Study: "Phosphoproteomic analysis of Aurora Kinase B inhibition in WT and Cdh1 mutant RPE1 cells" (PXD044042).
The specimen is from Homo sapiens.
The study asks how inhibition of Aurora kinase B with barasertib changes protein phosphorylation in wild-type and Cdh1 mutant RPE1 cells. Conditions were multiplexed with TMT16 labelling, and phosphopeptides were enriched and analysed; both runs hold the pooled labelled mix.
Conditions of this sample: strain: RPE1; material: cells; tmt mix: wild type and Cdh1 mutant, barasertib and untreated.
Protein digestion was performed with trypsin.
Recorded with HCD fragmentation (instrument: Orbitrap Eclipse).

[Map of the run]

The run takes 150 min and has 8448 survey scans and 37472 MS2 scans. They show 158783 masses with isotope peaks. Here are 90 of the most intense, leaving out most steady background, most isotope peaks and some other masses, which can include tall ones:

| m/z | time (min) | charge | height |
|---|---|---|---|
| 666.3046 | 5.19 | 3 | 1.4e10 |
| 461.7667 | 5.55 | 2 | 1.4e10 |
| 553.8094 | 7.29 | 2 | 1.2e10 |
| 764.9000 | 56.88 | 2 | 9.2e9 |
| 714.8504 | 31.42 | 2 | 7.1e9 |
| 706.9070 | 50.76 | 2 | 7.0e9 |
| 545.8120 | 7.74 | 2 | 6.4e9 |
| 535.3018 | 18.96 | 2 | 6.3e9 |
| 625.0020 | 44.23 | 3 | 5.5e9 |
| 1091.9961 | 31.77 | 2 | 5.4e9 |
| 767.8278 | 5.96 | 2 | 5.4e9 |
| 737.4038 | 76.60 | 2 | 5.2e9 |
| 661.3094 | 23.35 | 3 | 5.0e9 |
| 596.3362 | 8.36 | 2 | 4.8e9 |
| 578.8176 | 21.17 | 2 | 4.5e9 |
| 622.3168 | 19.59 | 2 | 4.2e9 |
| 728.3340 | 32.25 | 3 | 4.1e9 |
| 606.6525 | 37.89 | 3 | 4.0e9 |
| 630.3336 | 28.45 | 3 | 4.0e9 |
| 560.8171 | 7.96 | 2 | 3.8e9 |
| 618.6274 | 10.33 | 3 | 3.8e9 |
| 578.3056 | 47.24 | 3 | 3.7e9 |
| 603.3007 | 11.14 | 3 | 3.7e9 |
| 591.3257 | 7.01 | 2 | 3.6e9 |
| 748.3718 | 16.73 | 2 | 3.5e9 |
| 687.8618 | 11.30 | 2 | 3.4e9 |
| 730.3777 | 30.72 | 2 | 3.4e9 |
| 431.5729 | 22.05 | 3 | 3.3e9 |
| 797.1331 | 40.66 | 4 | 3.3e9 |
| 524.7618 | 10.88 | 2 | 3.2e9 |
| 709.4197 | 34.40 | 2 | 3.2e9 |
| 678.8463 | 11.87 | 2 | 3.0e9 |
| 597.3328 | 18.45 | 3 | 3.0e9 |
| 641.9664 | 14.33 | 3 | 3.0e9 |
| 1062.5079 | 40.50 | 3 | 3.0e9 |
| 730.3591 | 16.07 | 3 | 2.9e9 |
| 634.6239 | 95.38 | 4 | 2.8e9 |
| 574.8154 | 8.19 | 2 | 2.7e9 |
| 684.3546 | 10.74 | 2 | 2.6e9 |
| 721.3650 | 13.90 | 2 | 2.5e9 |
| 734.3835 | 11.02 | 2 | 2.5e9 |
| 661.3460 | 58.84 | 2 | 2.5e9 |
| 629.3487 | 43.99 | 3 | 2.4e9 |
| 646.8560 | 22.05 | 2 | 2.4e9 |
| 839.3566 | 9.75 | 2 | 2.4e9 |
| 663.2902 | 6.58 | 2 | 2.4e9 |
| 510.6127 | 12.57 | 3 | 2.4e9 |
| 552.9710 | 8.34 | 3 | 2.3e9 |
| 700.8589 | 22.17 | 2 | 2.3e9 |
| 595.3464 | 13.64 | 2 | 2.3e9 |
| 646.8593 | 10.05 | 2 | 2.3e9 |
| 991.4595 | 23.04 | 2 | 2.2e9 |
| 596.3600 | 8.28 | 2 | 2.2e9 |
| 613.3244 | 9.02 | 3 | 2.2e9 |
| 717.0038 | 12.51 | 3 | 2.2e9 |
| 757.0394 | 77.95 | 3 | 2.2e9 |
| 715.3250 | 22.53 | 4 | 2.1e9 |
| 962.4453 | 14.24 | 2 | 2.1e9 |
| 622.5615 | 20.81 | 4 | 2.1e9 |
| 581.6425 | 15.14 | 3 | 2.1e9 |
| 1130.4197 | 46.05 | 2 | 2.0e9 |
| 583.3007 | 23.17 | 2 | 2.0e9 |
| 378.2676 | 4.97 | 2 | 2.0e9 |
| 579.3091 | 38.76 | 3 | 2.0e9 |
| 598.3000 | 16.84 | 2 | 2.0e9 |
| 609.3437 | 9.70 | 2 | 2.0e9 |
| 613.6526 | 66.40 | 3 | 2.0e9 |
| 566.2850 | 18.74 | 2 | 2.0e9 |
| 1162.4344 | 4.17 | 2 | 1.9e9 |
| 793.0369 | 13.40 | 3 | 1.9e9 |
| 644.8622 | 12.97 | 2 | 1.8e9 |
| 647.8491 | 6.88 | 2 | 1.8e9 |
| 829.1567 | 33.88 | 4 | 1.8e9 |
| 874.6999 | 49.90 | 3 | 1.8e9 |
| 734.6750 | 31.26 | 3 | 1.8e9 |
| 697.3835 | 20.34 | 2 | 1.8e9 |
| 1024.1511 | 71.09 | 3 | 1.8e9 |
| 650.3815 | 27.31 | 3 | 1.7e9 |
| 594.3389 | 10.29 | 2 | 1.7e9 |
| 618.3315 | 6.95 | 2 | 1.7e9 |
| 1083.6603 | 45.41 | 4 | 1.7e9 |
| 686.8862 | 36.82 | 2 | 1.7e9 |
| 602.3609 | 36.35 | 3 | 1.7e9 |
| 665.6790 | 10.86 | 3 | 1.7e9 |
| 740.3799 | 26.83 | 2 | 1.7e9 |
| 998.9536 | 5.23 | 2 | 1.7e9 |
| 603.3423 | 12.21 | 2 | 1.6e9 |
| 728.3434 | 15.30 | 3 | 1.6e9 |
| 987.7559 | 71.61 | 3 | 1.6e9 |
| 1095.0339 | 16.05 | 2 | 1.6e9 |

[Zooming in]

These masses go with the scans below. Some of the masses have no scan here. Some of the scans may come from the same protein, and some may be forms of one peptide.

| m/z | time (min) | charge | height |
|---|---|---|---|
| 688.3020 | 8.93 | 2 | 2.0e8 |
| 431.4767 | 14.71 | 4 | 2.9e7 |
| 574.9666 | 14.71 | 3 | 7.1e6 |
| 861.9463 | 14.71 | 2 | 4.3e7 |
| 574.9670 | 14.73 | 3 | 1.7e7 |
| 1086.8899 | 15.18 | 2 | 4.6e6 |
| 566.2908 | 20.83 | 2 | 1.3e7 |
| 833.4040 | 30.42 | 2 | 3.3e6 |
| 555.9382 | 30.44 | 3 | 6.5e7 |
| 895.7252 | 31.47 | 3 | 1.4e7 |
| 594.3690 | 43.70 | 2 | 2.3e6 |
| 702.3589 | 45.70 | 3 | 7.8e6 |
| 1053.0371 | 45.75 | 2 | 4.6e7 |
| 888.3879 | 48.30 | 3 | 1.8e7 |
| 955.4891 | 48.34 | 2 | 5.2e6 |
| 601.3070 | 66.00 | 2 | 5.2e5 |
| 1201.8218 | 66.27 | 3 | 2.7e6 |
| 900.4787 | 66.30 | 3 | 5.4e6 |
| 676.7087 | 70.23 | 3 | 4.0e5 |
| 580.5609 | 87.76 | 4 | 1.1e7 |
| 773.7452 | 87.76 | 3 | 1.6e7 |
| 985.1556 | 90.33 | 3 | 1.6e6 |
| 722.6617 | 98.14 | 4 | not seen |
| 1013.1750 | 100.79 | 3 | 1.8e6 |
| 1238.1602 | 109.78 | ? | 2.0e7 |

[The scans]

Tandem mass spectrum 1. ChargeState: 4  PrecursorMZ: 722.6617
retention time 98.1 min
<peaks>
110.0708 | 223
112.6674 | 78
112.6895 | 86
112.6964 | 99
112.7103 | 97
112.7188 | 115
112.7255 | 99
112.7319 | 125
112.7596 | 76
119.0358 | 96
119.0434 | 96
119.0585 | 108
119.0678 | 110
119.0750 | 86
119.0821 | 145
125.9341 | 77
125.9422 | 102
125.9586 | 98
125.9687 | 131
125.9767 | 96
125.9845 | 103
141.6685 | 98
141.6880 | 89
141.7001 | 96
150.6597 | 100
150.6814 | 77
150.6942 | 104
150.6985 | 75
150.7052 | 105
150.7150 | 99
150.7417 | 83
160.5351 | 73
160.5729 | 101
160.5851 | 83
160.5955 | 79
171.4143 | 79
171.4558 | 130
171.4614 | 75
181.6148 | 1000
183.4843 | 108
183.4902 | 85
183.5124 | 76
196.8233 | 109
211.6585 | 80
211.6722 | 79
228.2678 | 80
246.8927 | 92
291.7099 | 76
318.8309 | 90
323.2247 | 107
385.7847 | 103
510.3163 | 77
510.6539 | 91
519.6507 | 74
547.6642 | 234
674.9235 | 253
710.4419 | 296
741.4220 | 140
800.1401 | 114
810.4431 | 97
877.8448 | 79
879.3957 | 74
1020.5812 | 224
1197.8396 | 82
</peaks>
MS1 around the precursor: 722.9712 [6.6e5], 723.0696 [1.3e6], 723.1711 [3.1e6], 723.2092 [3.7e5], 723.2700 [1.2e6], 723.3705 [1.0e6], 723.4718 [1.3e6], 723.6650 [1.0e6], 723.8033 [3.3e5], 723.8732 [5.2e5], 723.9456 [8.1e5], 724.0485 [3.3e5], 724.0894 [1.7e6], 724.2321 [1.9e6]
Marked peaks: nothing assigned
Best candidate: unassigned

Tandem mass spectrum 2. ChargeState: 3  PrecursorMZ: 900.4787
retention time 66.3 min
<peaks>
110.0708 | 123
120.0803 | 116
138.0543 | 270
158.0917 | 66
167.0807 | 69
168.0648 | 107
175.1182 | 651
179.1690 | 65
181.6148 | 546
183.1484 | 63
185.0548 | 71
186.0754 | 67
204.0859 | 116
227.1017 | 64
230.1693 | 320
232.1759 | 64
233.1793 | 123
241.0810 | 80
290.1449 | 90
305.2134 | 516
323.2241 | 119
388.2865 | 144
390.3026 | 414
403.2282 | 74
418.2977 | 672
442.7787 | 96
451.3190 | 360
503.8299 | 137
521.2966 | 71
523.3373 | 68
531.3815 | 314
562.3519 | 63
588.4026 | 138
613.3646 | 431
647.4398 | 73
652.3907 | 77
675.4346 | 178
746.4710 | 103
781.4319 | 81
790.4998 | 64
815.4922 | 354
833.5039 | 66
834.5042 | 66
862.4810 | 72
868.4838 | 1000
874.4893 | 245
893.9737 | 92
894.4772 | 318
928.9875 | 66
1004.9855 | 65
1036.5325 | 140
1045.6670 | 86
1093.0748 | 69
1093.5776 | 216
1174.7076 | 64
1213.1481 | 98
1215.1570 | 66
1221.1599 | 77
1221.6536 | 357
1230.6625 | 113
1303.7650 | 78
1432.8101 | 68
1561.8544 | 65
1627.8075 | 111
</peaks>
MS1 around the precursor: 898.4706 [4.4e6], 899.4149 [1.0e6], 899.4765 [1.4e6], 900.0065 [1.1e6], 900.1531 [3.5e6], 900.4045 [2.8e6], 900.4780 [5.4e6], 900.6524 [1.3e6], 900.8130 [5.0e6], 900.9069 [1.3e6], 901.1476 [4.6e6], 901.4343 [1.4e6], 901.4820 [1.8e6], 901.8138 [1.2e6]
Marked peaks: {"y1 +R": 175.1182, "y2 +D": 290.1449, "y3 +L": 403.2282, "y5 +PI": 613.3646, "y6 +K(tmtpro)": 1045.6670, "y6 2+": 523.3373, "y7 +E": 1174.7076, "y12 2+": 893.9737, "b1 +(tmtpro)-I": 418.2977, "b2 +L": 531.3815, "b3 +G": 588.4026, "b4 +S": 675.4346, "b5 +A": 746.4710, "y1-NH3": 158.0917, "b6-H3PO4": 815.4922, "a1": 390.3026, "a4": 647.4398, "p-H2O 3+": 894.4772, "whole tag": 305.2134}
Best candidate: (tmtpro)-ILGSAS(ph)PEEEQEK(tmtpro)PILDR
Certainty: almost certain, 99%
Source protein: SUZ RNA-binding domain-containing (SZRD1, Q7Z422)

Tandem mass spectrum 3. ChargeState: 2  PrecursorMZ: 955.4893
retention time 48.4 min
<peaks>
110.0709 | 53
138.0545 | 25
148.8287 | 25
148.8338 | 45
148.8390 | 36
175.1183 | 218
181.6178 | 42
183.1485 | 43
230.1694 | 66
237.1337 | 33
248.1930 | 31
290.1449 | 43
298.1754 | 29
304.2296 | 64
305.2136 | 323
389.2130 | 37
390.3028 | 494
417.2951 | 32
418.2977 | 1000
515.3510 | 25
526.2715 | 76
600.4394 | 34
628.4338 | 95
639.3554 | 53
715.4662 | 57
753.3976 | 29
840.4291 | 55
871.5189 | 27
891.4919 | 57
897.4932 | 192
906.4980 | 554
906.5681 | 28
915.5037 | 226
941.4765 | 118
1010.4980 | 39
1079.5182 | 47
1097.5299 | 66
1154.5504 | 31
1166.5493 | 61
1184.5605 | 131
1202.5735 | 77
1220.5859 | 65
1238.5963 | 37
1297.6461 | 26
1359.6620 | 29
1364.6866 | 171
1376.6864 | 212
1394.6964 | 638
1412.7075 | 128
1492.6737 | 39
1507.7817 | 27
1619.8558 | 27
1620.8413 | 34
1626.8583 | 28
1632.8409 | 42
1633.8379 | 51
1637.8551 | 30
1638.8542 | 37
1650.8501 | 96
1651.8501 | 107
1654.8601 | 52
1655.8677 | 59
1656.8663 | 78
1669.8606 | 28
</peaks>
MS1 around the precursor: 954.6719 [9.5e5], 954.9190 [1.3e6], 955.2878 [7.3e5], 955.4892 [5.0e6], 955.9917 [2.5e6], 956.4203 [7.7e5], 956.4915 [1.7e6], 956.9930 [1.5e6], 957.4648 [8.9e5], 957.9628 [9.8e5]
Marked peaks: {"y1 +R": 175.1183, "y2 +D": 290.1449, "y3 +V": 389.2130, "y4 +H": 526.2715, "y5 +L": 639.3554, "y6 +N": 753.3976, "y7 +S": 840.4291, "y8 +T": 941.4765, "y13": 1492.6737, "b1 +(tmtpro)-L": 418.2977, "b2 +P": 515.3510, "b3 +I": 628.4338, "b4 +S": 715.4662, "y9-H3PO4": 1010.4980, "y10-H3PO4": 1097.5299, "y11-H3PO4": 1184.5605, "y12-H3PO4": 1297.6461, "y13-H3PO4": 1394.6964, "b6-H3PO4": 871.5189, "a1": 390.3028, "a3": 600.4394, "p-H3PO4 2+": 906.4980, "HV internal": 237.1337, "PIS internal": 298.1754, "H immonium": 110.0709, "whole tag": 305.2136}
Best candidate: (tmtpro)-LPISSS(ph)TSNLHVDR
Certainty: more likely than not, 70%
Lower-ranked matches: (tmtpro)-LPISS(ph)STSNLHVDR - less likely, 25%
These differ only in where the modification sits.
Source protein: Tetratricopeptide repeat protein 7B (TTC7B, Q86TV6)

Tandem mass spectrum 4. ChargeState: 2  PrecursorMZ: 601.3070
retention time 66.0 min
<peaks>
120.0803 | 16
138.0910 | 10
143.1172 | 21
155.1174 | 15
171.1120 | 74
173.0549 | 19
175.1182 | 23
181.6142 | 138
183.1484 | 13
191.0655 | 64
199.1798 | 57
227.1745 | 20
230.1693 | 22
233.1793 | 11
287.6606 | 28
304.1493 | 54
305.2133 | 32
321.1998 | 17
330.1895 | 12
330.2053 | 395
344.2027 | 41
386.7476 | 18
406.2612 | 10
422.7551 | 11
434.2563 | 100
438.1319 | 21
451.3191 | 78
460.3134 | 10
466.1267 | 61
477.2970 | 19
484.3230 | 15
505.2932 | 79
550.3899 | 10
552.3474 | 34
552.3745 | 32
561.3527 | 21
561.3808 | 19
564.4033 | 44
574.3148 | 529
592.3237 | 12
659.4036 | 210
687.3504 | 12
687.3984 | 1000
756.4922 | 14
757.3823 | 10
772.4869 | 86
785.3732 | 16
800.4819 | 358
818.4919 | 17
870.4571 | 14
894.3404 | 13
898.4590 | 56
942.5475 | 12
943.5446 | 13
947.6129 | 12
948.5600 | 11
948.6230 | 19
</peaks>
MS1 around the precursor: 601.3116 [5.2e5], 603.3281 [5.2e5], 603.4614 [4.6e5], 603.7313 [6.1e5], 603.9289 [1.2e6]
Marked peaks: {"y2 +GD": 191.0655, "y3 +L": 304.1493, "b1 +(tmtpro)-E": 434.2563, "b2 +A": 505.2932, "b4 +S(ph)I": 785.3732, "b5 +L": 898.4590, "y2-H2O": 173.0549, "b3-H3PO4": 574.3148, "b4-H3PO4": 687.3984, "b5-H3PO4": 800.4819, "a1": 406.2612, "a2": 477.2970, "a4": 757.3823, "LG-CO internal": 143.1172, "LG internal": 171.1120, "IL-CO internal": 199.1798, "IL internal": 227.1745, "whole tag": 305.2133}
Best candidate: (tmtpro)-EAS(ph)ILLGD
Certainty: almost certain, 99%
Source protein: Exosome complex component RRP41 (EXOSC4, Q9NPD3)

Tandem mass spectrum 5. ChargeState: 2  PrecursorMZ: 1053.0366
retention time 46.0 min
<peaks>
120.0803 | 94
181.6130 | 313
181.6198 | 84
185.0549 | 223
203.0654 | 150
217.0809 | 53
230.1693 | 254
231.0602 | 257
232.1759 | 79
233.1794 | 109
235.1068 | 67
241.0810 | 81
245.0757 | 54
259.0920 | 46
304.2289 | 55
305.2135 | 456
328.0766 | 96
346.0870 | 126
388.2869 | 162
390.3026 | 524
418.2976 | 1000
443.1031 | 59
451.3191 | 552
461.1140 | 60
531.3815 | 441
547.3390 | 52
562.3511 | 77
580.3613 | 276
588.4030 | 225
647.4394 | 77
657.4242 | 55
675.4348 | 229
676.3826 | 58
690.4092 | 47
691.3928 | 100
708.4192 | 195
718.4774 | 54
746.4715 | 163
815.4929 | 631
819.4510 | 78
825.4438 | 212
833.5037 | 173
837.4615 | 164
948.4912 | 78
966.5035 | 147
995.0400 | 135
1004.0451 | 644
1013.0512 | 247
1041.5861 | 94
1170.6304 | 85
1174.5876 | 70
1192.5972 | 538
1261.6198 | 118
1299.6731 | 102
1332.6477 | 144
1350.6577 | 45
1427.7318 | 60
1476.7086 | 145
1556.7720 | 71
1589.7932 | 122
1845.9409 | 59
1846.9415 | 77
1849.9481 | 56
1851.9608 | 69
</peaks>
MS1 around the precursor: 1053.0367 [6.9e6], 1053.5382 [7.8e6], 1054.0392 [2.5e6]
Against scan 2, the neutral mass is about 594.36 Da lighter. Shared peaks include that scan's b1, b2, b3, b4 and b5. Moved by the same mass: that scan's y6 to 451.3191 (y1 here), y7 to 580.3613 (y2 here).
Marked peaks: {"y1 +K(tmtpro)": 451.3191, "y2 +E": 580.3613, "y3 +Q": 708.4192, "y4 +E": 837.4615, "y5 +E": 966.5035, "y7 +PE": 1192.5972, "b1 +(tmtpro)-I": 418.2976, "b2 +L": 531.3815, "b3 +G": 588.4030, "b4 +S": 675.4348, "b5 +A": 746.4715, "y2-H2O": 562.3511, "y3-H2O": 690.4092, "y3-NH3": 691.3928, "y4-H2O": 819.4510, "y5-H2O": 948.4912, "y7-H2O": 1174.5876, "y8-H3PO4": 1261.6198, "y9-H3PO4": 1332.6477, "y11-H3PO4": 1476.7086, "y12-H3PO4": 1589.7932, "b4-H2O": 657.4242, "b6-H3PO4": 815.4929, "b8-H3PO4": 1041.5861, "b9-H3PO4": 1170.6304, "b10-H3PO4": 1299.6731, "b11-H3PO4": 1427.7318, "b12-H3PO4": 1556.7720, "a1": 390.3026, "a4": 647.4394, "a5": 718.4774, "p-H3PO4 2+": 1004.0451, "EE-H2O internal": 241.0810, "EE internal": 259.0920, "whole tag": 305.2135}
Best candidate: (tmtpro)-ILGSAS(ph)PEEEQEK(tmtpro)
Certainty: almost certain, 99%
Source protein: SUZ RNA-binding domain-containing (SZRD1, Q7Z422)

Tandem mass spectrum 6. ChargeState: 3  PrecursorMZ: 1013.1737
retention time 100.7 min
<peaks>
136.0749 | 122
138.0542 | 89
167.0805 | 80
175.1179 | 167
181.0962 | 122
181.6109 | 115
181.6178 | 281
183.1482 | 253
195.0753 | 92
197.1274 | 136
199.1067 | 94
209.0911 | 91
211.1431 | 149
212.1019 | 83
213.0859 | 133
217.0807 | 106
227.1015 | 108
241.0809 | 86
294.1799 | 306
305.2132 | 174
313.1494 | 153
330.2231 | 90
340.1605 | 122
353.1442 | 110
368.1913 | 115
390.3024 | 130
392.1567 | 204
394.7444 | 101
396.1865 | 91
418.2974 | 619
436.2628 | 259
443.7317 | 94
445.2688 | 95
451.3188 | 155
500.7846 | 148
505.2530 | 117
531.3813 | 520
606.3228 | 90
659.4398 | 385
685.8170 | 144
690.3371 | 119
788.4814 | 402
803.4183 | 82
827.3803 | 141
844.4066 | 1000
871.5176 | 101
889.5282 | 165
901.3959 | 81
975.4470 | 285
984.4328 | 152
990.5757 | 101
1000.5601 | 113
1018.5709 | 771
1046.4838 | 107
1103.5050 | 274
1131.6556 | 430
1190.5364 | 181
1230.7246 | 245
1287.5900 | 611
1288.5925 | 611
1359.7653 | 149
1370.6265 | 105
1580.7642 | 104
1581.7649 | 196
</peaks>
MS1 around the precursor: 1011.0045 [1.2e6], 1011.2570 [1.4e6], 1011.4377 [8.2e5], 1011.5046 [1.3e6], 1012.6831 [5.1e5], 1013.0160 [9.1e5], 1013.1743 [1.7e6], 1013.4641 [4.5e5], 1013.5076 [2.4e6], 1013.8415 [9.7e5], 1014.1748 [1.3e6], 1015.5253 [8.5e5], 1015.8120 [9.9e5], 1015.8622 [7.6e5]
Marked peaks: {"y1 +R": 175.1179, "y4 +AQM": 505.2530, "y7 +PNQ": 844.4066, "y8 +M": 975.4470, "y9 +A": 1046.4838, "y10 +G": 1103.5050, "y11 +S": 1190.5364, "y12 +P": 1287.5900, "b1 +(tmtpro)-L": 418.2974, "b2 +L": 531.3813, "b3 +Q": 659.4398, "b4 +E": 788.4814, "b5 +T": 889.5282, "b6 +E": 1018.5709, "b7 +L": 1131.6556, "b8 +V": 1230.7246, "b9 +E": 1359.7653, "y7-NH3": 827.3803, "y13-H3PO4": 1370.6265, "y13-H3PO4 2+": 685.8170, "y15-H3PO4": 1580.7642, "b5-H2O": 871.5176, "b6-H2O": 1000.5601, "a1": 390.3024, "a6": 990.5757, "PL-CO internal": 183.1482, "EP-CO internal": 199.1067, "EP-H2O internal": 209.0911, "PL internal": 211.1431, "PN internal": 212.1019, "EP internal": 227.1015, "PSGA internal": 313.1494, "PNQ internal": 340.1605, "PLT(ph) internal": 392.1567, "whole tag": 305.2132, "y12 13C": 1288.5925, "y15-H3PO4 13C": 1581.7649}
Best candidate: (tmtpro)-LLQETELVEPLT(ph)PSGAMPNQAQMR
Certainty: almost certain, 99%
Source protein: Receptor tyrosine-protein kinase erbB-2 (ERBB2, P04626)

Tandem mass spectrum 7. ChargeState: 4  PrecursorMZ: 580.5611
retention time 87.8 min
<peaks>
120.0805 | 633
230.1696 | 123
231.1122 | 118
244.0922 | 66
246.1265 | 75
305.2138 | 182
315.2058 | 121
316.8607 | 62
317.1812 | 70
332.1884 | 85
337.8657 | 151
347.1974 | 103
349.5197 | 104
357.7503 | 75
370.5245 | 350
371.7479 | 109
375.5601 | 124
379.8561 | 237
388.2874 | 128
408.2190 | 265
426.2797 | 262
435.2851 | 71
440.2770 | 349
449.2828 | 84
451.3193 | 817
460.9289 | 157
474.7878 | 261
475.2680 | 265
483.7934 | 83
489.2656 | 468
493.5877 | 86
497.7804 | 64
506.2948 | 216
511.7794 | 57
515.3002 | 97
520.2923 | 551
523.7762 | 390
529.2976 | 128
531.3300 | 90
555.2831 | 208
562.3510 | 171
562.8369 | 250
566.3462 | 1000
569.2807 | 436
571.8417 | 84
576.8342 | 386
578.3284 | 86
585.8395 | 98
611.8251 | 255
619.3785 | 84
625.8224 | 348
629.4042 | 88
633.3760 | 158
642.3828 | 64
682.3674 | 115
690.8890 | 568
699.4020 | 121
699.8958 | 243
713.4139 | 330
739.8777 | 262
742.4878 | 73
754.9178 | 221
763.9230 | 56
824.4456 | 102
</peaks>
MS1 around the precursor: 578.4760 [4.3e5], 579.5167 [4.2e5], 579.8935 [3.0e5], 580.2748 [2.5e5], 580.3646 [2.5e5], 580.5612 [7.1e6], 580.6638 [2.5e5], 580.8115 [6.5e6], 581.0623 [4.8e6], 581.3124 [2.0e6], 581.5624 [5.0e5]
Marked peaks: {"y1 +K(tmtpro)": 451.3193, "y2 +D": 566.3462, "y3 +F": 713.4139, "b5 2+": 489.2656, "b6 2+ +C(cam)": 569.2807, "b6 3+": 379.8561, "b7 2+ +L": 625.8224, "b8 2+ +L": 682.3674, "b9 2+ +D": 739.8777, "b9 3+": 493.5877, "y4-NH3": 824.4456, "b3-H3PO4": 629.4042, "b3-H3PO4 2+": 315.2058, "b4-H3PO4": 742.4878, "b4-H3PO4 2+": 371.7479, "b5-H3PO4 2+": 440.2770, "b6-H3PO4 2+": 520.2923, "b7-H3PO4 2+": 576.8342, "b8-H3PO4 2+": 633.3760, "b9-H3PO4 2+": 690.8890, "b10-H3PO4 2+": 754.9178, "DQ internal": 244.0922, "F immonium": 120.0805, "whole tag": 305.2138}
Best candidate: (tmtpro)-RVS(ph)LHC(cam)LLDQFDK(tmtpro)
Certainty: almost certain, 99%
Source protein: Protein DENND6A (DENND6A, Q8IWF6)

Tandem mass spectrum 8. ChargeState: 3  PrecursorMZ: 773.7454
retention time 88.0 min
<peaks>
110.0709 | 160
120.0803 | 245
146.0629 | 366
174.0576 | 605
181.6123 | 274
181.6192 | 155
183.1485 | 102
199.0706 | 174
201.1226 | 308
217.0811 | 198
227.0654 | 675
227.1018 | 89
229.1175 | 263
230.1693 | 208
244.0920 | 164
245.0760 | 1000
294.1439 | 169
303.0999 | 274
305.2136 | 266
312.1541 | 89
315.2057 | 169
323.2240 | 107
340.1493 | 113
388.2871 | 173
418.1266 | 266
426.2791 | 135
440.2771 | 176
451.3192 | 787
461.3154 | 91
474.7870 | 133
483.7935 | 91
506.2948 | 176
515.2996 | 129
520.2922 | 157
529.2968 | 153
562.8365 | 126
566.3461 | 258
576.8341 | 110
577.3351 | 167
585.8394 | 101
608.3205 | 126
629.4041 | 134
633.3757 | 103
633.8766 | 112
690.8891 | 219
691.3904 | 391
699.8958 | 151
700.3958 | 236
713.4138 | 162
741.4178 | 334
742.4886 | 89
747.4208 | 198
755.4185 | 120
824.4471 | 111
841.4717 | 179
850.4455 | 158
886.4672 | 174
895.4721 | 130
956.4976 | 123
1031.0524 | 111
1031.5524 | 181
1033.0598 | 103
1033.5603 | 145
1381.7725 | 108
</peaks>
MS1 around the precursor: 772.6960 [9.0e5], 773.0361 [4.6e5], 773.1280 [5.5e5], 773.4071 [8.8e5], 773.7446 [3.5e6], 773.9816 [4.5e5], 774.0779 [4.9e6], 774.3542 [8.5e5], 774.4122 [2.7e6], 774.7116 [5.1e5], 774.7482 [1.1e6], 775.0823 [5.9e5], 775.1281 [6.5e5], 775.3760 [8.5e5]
The same neutral mass as scan 7, at another charge and at about the same time. Recurring here: scan 7's y1, y2 and y3.
Marked peaks: {"y1 +K(tmtpro)": 451.3192, "y2 +D": 566.3461, "y3 +F": 713.4138, "y4 +Q": 841.4717, "y5 +D": 956.4976, "b1 +(tmtpro)-R": 461.3154, "y4-NH3": 824.4471, "b3-H3PO4": 629.4041, "b3-H3PO4 2+": 315.2057, "b4-H3PO4": 742.4886, "b5-H3PO4 2+": 440.2771, "b6-H3PO4 2+": 520.2922, "b7-H3PO4 2+": 576.8341, "b8-H3PO4 2+": 633.3757, "b9-H3PO4 2+": 690.8891, "H immonium": 110.0709, "F immonium": 120.0803, "whole tag": 305.2136, "b8-H3PO4 2+ 13C": 633.8766}
Best candidate: (tmtpro)-RVS(ph)LHC(cam)LLDQFDK(tmtpro)
Certainty: almost certain, 99%
Source protein: Protein DENND6A (DENND6A, Q8IWF6)

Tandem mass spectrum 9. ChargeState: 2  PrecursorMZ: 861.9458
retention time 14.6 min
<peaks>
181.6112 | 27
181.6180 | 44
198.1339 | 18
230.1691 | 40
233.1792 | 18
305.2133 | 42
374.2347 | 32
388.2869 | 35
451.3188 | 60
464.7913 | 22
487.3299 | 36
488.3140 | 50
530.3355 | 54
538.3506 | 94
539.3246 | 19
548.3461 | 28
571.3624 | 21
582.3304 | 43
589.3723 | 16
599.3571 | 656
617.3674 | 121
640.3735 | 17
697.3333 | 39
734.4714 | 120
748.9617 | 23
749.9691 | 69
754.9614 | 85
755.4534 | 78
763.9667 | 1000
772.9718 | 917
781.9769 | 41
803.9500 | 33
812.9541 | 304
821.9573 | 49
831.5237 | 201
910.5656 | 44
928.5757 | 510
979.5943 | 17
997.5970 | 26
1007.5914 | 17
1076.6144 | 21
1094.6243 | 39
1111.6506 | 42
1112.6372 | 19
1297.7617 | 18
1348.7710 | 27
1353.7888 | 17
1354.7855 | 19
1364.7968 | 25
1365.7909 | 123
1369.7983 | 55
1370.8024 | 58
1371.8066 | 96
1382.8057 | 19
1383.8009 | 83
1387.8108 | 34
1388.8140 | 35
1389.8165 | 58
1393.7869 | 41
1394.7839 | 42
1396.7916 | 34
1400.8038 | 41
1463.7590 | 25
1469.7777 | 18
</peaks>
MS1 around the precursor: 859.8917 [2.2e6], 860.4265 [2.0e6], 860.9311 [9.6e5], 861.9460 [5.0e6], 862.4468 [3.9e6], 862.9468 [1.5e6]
Marked peaks: {"y1 +K(tmtpro)": 451.3188, "y2 +S": 538.3506, "y4 +PV": 734.4714, "y5 +P": 831.5237, "y6 +P": 928.5757, "y6 2+": 464.7913, "y6-H2O": 910.5656, "y7-H3PO4": 997.5970, "b2-H3PO4": 530.3355, "b3-H3PO4": 697.3333, "p-H3PO4 2+": 812.9541, "whole tag": 305.2133}
Best candidate: (tmtpro)-S(ph)RS(ph)PPPVSK(tmtpro)
Certainty: almost certain, 99%
Source protein: Serine/arginine-rich splicing factor 2 (SRSF2, Q01130)

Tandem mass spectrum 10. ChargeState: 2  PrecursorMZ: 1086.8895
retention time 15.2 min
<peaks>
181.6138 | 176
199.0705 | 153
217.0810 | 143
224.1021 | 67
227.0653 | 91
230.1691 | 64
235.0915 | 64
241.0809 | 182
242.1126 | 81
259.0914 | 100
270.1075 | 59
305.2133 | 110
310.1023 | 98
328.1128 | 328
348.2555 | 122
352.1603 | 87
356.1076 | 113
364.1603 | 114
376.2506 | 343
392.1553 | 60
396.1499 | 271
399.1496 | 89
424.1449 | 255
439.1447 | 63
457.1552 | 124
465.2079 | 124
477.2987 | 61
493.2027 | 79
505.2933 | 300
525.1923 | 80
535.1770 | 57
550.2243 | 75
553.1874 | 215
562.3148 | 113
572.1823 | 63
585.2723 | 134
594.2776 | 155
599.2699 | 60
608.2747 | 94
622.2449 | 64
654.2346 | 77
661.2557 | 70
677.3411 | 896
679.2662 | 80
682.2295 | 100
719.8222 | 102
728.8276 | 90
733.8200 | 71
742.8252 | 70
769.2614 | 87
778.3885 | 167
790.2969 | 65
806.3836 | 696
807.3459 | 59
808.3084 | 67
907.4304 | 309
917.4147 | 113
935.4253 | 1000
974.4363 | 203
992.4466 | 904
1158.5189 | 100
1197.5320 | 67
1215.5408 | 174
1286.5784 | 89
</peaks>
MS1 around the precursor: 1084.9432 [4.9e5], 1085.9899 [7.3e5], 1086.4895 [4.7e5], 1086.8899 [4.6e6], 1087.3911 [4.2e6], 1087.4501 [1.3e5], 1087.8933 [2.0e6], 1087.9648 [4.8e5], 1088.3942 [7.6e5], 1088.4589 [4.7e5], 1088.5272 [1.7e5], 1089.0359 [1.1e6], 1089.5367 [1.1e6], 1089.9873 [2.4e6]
Marked peaks: {"y2 +DT": 235.0915, "b1 +(tmtpro)-A": 376.2506, "b2 +E": 505.2933, "b3 +G": 562.3148, "b4 +D": 677.3411, "b5 +E": 806.3836, "b6 +E": 935.4253, "b7 +G": 992.4466, "y2-H2O": 217.0810, "b6-H2O": 917.4147, "b7-H2O": 974.4363, "b9-H3PO4": 1158.5189, "b10-H3PO4": 1215.5408, "b11-H3PO4": 1286.5784, "a1": 348.2555, "a2": 477.2987, "a5": 778.3885, "a6": 907.4304, "EE-H2O internal": 241.0809, "EE internal": 259.0914, "whole tag": 305.2133}
Best candidate: (tmtpro)-AEGDEEGPS(ph)GAS(ph)EEEDT
Certainty: almost certain, 98%
Source protein: Tripartite motif-containing protein 44 (TRIM44, Q96DX7)

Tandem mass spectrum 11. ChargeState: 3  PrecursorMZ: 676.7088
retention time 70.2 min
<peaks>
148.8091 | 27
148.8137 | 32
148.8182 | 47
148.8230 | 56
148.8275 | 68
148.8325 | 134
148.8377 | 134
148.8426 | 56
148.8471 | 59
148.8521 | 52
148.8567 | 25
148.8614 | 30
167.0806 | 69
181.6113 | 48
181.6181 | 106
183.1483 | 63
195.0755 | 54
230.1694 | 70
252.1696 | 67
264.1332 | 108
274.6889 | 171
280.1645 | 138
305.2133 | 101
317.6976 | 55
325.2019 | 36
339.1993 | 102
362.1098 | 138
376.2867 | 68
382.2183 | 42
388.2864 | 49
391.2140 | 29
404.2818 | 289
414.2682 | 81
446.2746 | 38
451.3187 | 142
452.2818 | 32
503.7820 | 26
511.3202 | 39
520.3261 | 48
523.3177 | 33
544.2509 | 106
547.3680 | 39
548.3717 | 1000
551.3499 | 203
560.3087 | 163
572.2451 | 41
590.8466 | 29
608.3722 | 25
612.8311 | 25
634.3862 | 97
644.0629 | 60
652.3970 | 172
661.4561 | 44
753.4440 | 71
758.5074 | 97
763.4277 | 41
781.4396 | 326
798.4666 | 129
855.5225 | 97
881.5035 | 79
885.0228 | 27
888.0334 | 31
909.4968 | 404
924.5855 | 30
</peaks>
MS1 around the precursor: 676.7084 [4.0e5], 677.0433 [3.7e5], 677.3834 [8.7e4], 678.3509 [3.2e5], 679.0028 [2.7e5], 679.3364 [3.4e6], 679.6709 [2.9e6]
Marked peaks: {"y1 +K(tmtpro)": 451.3187, "y2 +P": 548.3717, "y2 2+": 274.6889, "y3 +L": 661.4561, "y4 +P": 758.5074, "y7 2+ +PPS(ph)": 560.3087, "b1 +(tmtpro)-V": 404.2818, "b2 +F": 551.3499, "b3 +T": 652.3970, "b4 +E": 781.4396, "b5 +Q": 909.4968, "y5-H3PO4 2+": 414.2682, "y6-H3PO4": 924.5855, "y7-H3PO4 2+": 511.3202, "b3-H2O": 634.3862, "b4-H2O": 763.4277, "a1": 376.2867, "a4": 753.4440, "a5": 881.5035, "PPS(ph) internal": 362.1098, "PPS(ph)PL internal": 572.2451, "whole tag": 305.2133}
Best candidate: (tmtpro)-VFTEQPPS(ph)PLPK(tmtpro)
Certainty: almost certain, 99%
Source protein: Transmembrane protein 131 (TMEM131, Q92545)

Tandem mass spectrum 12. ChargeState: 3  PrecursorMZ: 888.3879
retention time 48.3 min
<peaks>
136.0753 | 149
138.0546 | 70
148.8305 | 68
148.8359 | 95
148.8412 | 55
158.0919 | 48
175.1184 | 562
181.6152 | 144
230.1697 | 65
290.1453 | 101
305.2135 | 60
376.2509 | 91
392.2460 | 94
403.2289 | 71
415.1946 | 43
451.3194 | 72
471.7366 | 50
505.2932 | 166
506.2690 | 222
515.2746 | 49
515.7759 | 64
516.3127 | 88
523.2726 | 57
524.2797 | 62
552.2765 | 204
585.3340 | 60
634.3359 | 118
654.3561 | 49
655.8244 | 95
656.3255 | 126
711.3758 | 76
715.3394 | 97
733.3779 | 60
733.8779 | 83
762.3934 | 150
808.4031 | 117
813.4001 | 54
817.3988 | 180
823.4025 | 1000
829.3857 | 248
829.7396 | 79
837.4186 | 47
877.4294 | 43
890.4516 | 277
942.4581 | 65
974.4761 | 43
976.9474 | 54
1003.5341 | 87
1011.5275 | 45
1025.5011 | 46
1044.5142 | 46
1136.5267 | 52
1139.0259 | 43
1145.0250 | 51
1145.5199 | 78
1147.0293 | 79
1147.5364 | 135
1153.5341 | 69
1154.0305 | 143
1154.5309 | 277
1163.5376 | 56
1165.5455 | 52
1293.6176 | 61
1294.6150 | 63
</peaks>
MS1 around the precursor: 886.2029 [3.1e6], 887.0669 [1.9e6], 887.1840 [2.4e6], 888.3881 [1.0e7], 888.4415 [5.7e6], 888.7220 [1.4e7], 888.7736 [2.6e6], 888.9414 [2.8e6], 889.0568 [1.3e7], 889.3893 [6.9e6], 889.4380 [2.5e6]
Marked peaks: {"y1 +R": 175.1184, "y2 +D": 290.1453, "y3 +L": 403.2289, "y4 +L": 516.3127, "b1 +(tmtpro)-S": 392.2460, "b2 +C(cam)": 552.2765, "b3 +Y": 715.3394, "b4 +N": 829.3857, "b5 +L": 942.4581, "y1-NH3": 158.0919, "y5-H3PO4": 585.3340, "y10-H3PO4 2+": 515.2746, "b6-H2O": 1025.5011, "a2": 524.2797, "Y immonium": 136.0753, "whole tag": 305.2135}
Best candidate: (tmtpro)-SC(cam)YNLTNPS(ph)DSGRGSS(ph)LLDR
Certainty: less likely, 35%
Lower-ranked matches: (tmtpro)-SC(cam)YNLT(ph)NPSDSGRGSS(ph)LLDR - less likely, 30%
These differ only in where the modification sits.
Source protein: Tetratricopeptide repeat protein 7B (TTC7B, Q86TV6), if the peptide is right

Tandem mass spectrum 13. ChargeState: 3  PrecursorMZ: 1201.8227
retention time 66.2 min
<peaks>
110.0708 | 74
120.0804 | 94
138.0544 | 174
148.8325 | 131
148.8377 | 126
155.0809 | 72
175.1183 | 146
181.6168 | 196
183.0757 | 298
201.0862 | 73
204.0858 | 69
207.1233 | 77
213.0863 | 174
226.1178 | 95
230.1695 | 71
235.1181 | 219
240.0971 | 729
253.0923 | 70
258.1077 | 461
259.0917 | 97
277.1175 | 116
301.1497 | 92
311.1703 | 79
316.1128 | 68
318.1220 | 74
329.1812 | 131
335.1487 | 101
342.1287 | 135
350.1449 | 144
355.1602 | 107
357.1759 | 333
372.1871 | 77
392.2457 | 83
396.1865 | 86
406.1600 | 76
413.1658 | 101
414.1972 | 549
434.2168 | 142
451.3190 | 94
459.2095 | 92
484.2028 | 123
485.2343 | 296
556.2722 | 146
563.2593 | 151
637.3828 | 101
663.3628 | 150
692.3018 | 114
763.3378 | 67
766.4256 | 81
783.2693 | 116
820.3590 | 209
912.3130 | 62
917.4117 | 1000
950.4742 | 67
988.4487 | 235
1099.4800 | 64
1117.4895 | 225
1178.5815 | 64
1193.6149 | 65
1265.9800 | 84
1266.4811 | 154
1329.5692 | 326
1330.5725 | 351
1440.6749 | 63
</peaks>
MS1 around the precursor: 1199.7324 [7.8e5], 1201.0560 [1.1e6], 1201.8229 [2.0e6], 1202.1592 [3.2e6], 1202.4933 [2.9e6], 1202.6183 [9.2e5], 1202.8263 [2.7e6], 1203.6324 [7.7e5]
Marked peaks: {"y1 +R": 175.1183, "y2 +C(cam)": 335.1487, "y3 +V": 434.2168, "y4 +E": 563.2593, "y5 +E": 692.3018, "y6 +A": 763.3378, "y7 +G": 820.3590, "y8 +P": 917.4117, "y8 2+": 459.2095, "y9 +A": 988.4487, "y10 +E": 1117.4895, "y12 +PD": 1329.5692, "b2 +(ac)-AS": 201.0862, "b3 +G": 258.1077, "b4 +V": 357.1759, "b5 +G": 414.1972, "b6 +A": 485.2343, "b7 +A": 556.2722, "y2-NH3": 318.1220, "y10-H2O": 1099.4800, "b2-H2O": 183.0757, "b3-H2O": 240.0971, "b5-H2O": 396.1865, "a4": 329.1812, "PG internal": 155.0809, "PH-CO internal": 207.1233, "PD internal": 213.0863, "APG internal": 226.1178, "PH internal": 235.1181, "HD internal": 253.0923, "EE internal": 259.0917, "FE internal": 277.1175, "SGVG internal": 301.1497, "DEA internal": 316.1128, "EPD internal": 342.1287, "PHD internal": 350.1449, "EAPG internal": 355.1602, "FEE internal": 406.1600, "PDEA internal": 413.1658, "PGAEE internal": 484.2028, "H immonium": 110.0708, "F immonium": 120.0804, "y12 13C": 1330.5725}
Best candidate: (ac)-ASGVGAAFEELPHDGTC(cam)DEC(cam)EPDEAPGAEEVC(cam)R
Certainty: almost certain, 99%
Source protein: Tripartite motif-containing protein 44 (TRIM44, Q96DX7)
Probably co-isolated: (tmtpro)-SVGDGETVEFDVVEGEK(tmtpro) (2+, m/z 1202.62): y1 451.3190, y3 637.3828, b4 663.3628, y4 766.4256, b7 950.4742, b9 1178.5815, b11 1440.6749

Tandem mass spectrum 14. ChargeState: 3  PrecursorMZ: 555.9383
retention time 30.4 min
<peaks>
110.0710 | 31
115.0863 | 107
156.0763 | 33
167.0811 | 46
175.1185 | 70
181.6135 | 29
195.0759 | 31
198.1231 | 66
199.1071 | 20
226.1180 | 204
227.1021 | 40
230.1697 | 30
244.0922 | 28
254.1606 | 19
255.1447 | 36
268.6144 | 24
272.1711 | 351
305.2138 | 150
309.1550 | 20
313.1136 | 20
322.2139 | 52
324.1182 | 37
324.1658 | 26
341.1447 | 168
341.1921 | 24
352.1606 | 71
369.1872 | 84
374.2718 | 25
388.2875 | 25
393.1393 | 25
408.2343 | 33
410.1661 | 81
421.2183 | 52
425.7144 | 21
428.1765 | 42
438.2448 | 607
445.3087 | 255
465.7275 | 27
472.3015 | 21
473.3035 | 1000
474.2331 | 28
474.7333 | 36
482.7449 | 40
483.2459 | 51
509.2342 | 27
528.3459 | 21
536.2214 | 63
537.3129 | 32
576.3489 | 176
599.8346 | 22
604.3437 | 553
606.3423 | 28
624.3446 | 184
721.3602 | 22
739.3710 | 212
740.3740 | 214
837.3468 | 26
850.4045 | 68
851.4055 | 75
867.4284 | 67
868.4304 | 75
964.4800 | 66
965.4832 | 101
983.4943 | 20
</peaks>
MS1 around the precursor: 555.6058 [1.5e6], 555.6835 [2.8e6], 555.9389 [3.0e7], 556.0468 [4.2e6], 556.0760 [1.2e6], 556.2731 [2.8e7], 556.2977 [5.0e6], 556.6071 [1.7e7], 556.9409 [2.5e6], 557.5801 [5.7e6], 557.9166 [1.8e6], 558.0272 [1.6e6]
Marked peaks: {"y1 +R": 175.1185, "y2 +P": 272.1711, "y4 +PS(ph)": 536.2214, "y4 2+": 268.6144, "y7 +DSV": 837.3468, "b2 +(tmtpro)-PA": 473.3035, "b3 +M": 604.3437, "y2-H2O": 254.1606, "y2-NH3": 255.1447, "y3-H3PO4": 341.1921, "y4-H3PO4": 438.2448, "y5-H3PO4": 537.3129, "y6-H3PO4": 624.3446, "y7-H3PO4": 739.3710, "y8-H3PO4": 867.4284, "y9-H3PO4": 964.4800, "y9-H3PO4 2+": 482.7449, "a1": 374.2718, "a2": 445.3087, "a3": 576.3489, "PQ-CO internal": 198.1231, "PQ internal": 226.1180, "QD internal": 244.0922, "PQD internal": 341.1447, "PQDS internal": 428.1765, "whole tag": 305.2138}
Best candidate: (tmtpro)-PAMPQDSVPS(ph)PR
Certainty: almost certain, 99%
Source protein: ATP-citrate synthase (ACLY, P53396)

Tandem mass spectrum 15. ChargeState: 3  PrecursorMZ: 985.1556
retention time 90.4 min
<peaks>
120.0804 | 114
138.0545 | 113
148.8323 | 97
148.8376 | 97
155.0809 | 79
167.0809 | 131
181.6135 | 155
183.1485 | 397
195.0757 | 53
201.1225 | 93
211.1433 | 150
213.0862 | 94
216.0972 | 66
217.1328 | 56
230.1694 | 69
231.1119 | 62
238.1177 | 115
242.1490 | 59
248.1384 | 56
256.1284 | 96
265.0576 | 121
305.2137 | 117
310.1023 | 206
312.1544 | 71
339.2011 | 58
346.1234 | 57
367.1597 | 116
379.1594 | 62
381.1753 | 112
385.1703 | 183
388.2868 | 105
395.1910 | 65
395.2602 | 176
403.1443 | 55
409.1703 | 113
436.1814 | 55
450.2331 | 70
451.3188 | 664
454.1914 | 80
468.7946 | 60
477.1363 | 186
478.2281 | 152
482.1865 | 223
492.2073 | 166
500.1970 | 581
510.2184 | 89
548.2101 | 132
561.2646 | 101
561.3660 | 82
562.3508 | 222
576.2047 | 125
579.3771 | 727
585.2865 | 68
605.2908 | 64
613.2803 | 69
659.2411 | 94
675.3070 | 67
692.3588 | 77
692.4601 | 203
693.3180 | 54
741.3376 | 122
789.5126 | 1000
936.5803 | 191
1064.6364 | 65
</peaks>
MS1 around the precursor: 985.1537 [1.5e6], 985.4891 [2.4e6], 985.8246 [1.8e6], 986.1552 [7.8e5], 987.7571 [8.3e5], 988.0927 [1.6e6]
Marked peaks: nothing assigned
Best candidate: unknown

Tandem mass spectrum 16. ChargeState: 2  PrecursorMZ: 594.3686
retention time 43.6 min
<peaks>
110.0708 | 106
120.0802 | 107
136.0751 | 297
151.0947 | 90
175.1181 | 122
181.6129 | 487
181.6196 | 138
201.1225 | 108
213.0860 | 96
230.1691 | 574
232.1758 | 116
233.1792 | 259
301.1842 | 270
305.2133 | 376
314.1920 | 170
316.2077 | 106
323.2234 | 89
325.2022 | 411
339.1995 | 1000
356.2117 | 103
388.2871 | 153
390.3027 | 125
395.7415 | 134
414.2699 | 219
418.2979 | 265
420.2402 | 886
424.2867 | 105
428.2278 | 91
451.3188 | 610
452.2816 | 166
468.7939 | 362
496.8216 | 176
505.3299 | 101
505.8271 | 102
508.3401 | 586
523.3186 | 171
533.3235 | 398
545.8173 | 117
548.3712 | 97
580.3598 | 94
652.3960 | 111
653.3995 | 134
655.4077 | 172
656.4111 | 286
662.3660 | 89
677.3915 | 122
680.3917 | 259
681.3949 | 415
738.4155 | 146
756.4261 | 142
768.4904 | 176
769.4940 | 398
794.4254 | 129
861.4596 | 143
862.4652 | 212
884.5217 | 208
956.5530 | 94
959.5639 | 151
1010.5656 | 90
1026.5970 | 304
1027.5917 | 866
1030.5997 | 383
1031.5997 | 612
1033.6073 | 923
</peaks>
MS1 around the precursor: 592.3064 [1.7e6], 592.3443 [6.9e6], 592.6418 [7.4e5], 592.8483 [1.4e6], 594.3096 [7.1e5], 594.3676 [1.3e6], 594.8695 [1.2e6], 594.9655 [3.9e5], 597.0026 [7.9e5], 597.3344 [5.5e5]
Marked peaks: nothing assigned
Best candidate: no peptide assigned

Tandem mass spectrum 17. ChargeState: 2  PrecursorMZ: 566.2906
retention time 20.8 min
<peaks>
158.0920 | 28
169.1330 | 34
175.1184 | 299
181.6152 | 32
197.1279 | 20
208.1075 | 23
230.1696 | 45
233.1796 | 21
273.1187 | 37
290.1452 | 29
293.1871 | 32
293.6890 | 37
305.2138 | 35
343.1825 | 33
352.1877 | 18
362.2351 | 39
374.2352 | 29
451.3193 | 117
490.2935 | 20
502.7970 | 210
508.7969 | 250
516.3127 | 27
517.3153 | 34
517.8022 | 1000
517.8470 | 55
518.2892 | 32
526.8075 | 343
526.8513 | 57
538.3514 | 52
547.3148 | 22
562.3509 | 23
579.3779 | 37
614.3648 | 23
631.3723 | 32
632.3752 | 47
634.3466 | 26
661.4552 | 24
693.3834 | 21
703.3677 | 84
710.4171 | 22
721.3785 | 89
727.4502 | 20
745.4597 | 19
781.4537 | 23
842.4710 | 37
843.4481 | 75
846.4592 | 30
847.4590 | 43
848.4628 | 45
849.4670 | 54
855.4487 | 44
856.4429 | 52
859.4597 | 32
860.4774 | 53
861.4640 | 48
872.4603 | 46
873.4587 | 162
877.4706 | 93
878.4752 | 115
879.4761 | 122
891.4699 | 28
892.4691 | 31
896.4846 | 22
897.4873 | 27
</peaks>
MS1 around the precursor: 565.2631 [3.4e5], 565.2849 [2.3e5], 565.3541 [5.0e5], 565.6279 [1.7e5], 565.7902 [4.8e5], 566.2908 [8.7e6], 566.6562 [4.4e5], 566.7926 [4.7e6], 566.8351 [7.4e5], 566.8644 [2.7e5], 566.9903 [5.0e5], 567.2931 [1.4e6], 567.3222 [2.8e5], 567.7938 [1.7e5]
Marked peaks: {"y1 +R": 175.1184, "y2 +D": 290.1452, "y4 +LL": 516.3127, "b1 +(tmtpro)-G": 362.2351, "y1-NH3": 158.0920, "y2-NH3": 273.1187, "b3-H3PO4": 518.2892, "b4-H3PO4": 631.3723, "whole tag": 305.2138}
Best candidate: (tmtpro)-GSS(ph)LLDR
Certainty: about even, 50%
Lower-ranked matches: (tmtpro)-GS(ph)SLLDR - less likely, 30%
These differ only in where the modification sits.
Source protein: Tetratricopeptide repeat protein 7B (TTC7B, Q86TV6) (or a close relative), if the peptide is right

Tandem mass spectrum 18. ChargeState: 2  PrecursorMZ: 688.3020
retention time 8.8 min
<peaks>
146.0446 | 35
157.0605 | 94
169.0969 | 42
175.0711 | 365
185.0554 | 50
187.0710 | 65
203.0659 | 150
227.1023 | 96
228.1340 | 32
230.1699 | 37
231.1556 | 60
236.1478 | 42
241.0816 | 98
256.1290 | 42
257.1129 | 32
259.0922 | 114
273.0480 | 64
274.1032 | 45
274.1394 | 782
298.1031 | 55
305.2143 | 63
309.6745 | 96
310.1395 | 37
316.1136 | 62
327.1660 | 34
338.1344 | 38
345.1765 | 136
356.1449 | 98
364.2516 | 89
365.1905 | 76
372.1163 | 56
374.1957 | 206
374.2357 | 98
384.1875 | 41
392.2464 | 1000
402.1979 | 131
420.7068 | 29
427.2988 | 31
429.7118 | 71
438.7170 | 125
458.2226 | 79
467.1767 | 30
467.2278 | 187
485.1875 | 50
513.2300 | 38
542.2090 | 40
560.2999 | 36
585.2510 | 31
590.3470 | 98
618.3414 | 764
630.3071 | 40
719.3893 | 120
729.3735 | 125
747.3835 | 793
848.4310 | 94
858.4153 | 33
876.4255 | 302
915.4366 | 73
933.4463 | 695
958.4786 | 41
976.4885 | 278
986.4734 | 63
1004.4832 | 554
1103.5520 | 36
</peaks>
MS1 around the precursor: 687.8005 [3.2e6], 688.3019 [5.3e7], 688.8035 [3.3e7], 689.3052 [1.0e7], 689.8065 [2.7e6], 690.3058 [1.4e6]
Marked peaks: {"y2 +S(ph)S": 273.0480, "y3 +V": 372.1163, "b1 +(tmtpro)-S": 392.2464, "b3 +PE": 618.3414, "b4 +E": 747.3835, "b5 +E": 876.4255, "b6 +G": 933.4463, "b7 +A": 1004.4832, "b8 +V": 1103.5520, "y2-H3PO4": 175.0711, "y3-H3PO4": 274.1394, "y4-H3PO4": 345.1765, "y5-H3PO4": 402.1979, "b4-H2O": 729.3735, "b5-H2O": 858.4153, "b6-H2O": 915.4366, "b7-H2O": 986.4734, "a1": 364.2516, "a3": 590.3470, "a4": 719.3893, "a5": 848.4310, "a7": 976.4885, "EG internal": 187.0710, "PE internal": 227.1023, "GAV internal": 228.1340, "EE-H2O internal": 241.0816, "EE internal": 259.0922, "EEG-H2O internal": 298.1031, "EEG internal": 316.1136, "PEE-H2O internal": 338.1344, "PEE internal": 356.1449, "PEEE internal": 485.1875, "PEEEG internal": 542.2090, "whole tag": 305.2143}
Best candidate: (tmtpro)-SPEEEGAVS(ph)S
Certainty: more likely than not, 65%
Lower-ranked matches: (tmtpro)-SPEEEGAVSS(ph) - less likely, 30%
These differ only in where the modification sits.
Source protein: Serine/arginine-rich splicing factor 2 (SRSF2, Q01130)

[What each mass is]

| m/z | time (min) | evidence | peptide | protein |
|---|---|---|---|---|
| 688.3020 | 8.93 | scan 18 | (tmtpro)-SPEEEGAVS(ph)S (site uncertain) | SRSF2 |
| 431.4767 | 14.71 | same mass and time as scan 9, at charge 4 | (tmtpro)-S(ph)RS(ph)PPPVSK(tmtpro) | SRSF2 |
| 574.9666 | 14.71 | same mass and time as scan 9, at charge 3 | (tmtpro)-S(ph)RS(ph)PPPVSK(tmtpro) | SRSF2 |
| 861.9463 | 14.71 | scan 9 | (tmtpro)-S(ph)RS(ph)PPPVSK(tmtpro) | SRSF2 |
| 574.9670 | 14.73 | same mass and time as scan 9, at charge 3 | (tmtpro)-S(ph)RS(ph)PPPVSK(tmtpro) | SRSF2 |
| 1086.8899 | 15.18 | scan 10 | (tmtpro)-AEGDEEGPS(ph)GAS(ph)EEEDT | TRIM44 |
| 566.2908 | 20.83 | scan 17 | (tmtpro)-GSS(ph)LLDR (uncertain) | TTC7B (or a close relative), if the peptide is right |
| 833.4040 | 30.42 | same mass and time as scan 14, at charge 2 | (tmtpro)-PAMPQDSVPS(ph)PR | ACLY |
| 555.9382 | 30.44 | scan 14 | (tmtpro)-PAMPQDSVPS(ph)PR | ACLY |
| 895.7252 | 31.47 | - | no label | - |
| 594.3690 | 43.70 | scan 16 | no label | - |
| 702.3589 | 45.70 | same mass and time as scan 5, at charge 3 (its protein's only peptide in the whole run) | (tmtpro)-ILGSAS(ph)PEEEQEK(tmtpro) | SZRD1 (rests on one peptide) |
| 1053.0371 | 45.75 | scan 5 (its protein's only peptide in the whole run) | (tmtpro)-ILGSAS(ph)PEEEQEK(tmtpro) | SZRD1 (rests on one peptide) |
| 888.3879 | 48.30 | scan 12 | (tmtpro)-SC(cam)YNLTNPS(ph)DSGRGSS(ph)LLDR (only a guess) | TTC7B, if the peptide is right |
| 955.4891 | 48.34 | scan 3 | (tmtpro)-LPISSS(ph)TSNLHVDR (site uncertain) | TTC7B |
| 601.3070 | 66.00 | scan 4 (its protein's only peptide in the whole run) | (tmtpro)-EAS(ph)ILLGD | EXOSC4 (rests on one peptide) |
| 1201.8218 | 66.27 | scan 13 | (ac)-ASGVGAAFEELPHDGTC(cam)DEC(cam)EPDEAPGAEEVC(cam)R | TRIM44 |
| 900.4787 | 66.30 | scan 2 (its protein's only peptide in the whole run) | (tmtpro)-ILGSAS(ph)PEEEQEK(tmtpro)PILDR | SZRD1 (rests on one peptide) |
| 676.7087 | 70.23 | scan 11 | (tmtpro)-VFTEQPPS(ph)PLPK(tmtpro) | TMEM131 |
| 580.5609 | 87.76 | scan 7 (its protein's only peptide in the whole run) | (tmtpro)-RVS(ph)LHC(cam)LLDQFDK(tmtpro) | DENND6A (rests on one peptide) |
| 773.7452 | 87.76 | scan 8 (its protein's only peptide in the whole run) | (tmtpro)-RVS(ph)LHC(cam)LLDQFDK(tmtpro) | DENND6A (rests on one peptide) |
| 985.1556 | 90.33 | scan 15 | no label | - |
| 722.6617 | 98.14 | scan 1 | no label | - |
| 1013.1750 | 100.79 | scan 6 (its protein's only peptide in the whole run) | (tmtpro)-LLQETELVEPLT(ph)PSGAMPNQAQMR | ERBB2 (rests on one peptide) |
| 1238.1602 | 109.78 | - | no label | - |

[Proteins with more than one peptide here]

- Scans 2 and 5: 2 peptides of SUZ RNA-binding domain-containing (SZRD1, Q7Z422). These scans cover residues 102-119 of its 152 residues.
- Scans 9 and 18: 2 peptides of Serine/arginine-rich splicing factor 2 (SRSF2, Q01130). These scans cover residues 189-197 and 212-221 of its 221 residues.
- Scans 10 and 13: 2 peptides of Tripartite motif-containing protein 44 (TRIM44, Q96DX7). These scans cover residues 2-34 and 328-344 of its 344 residues.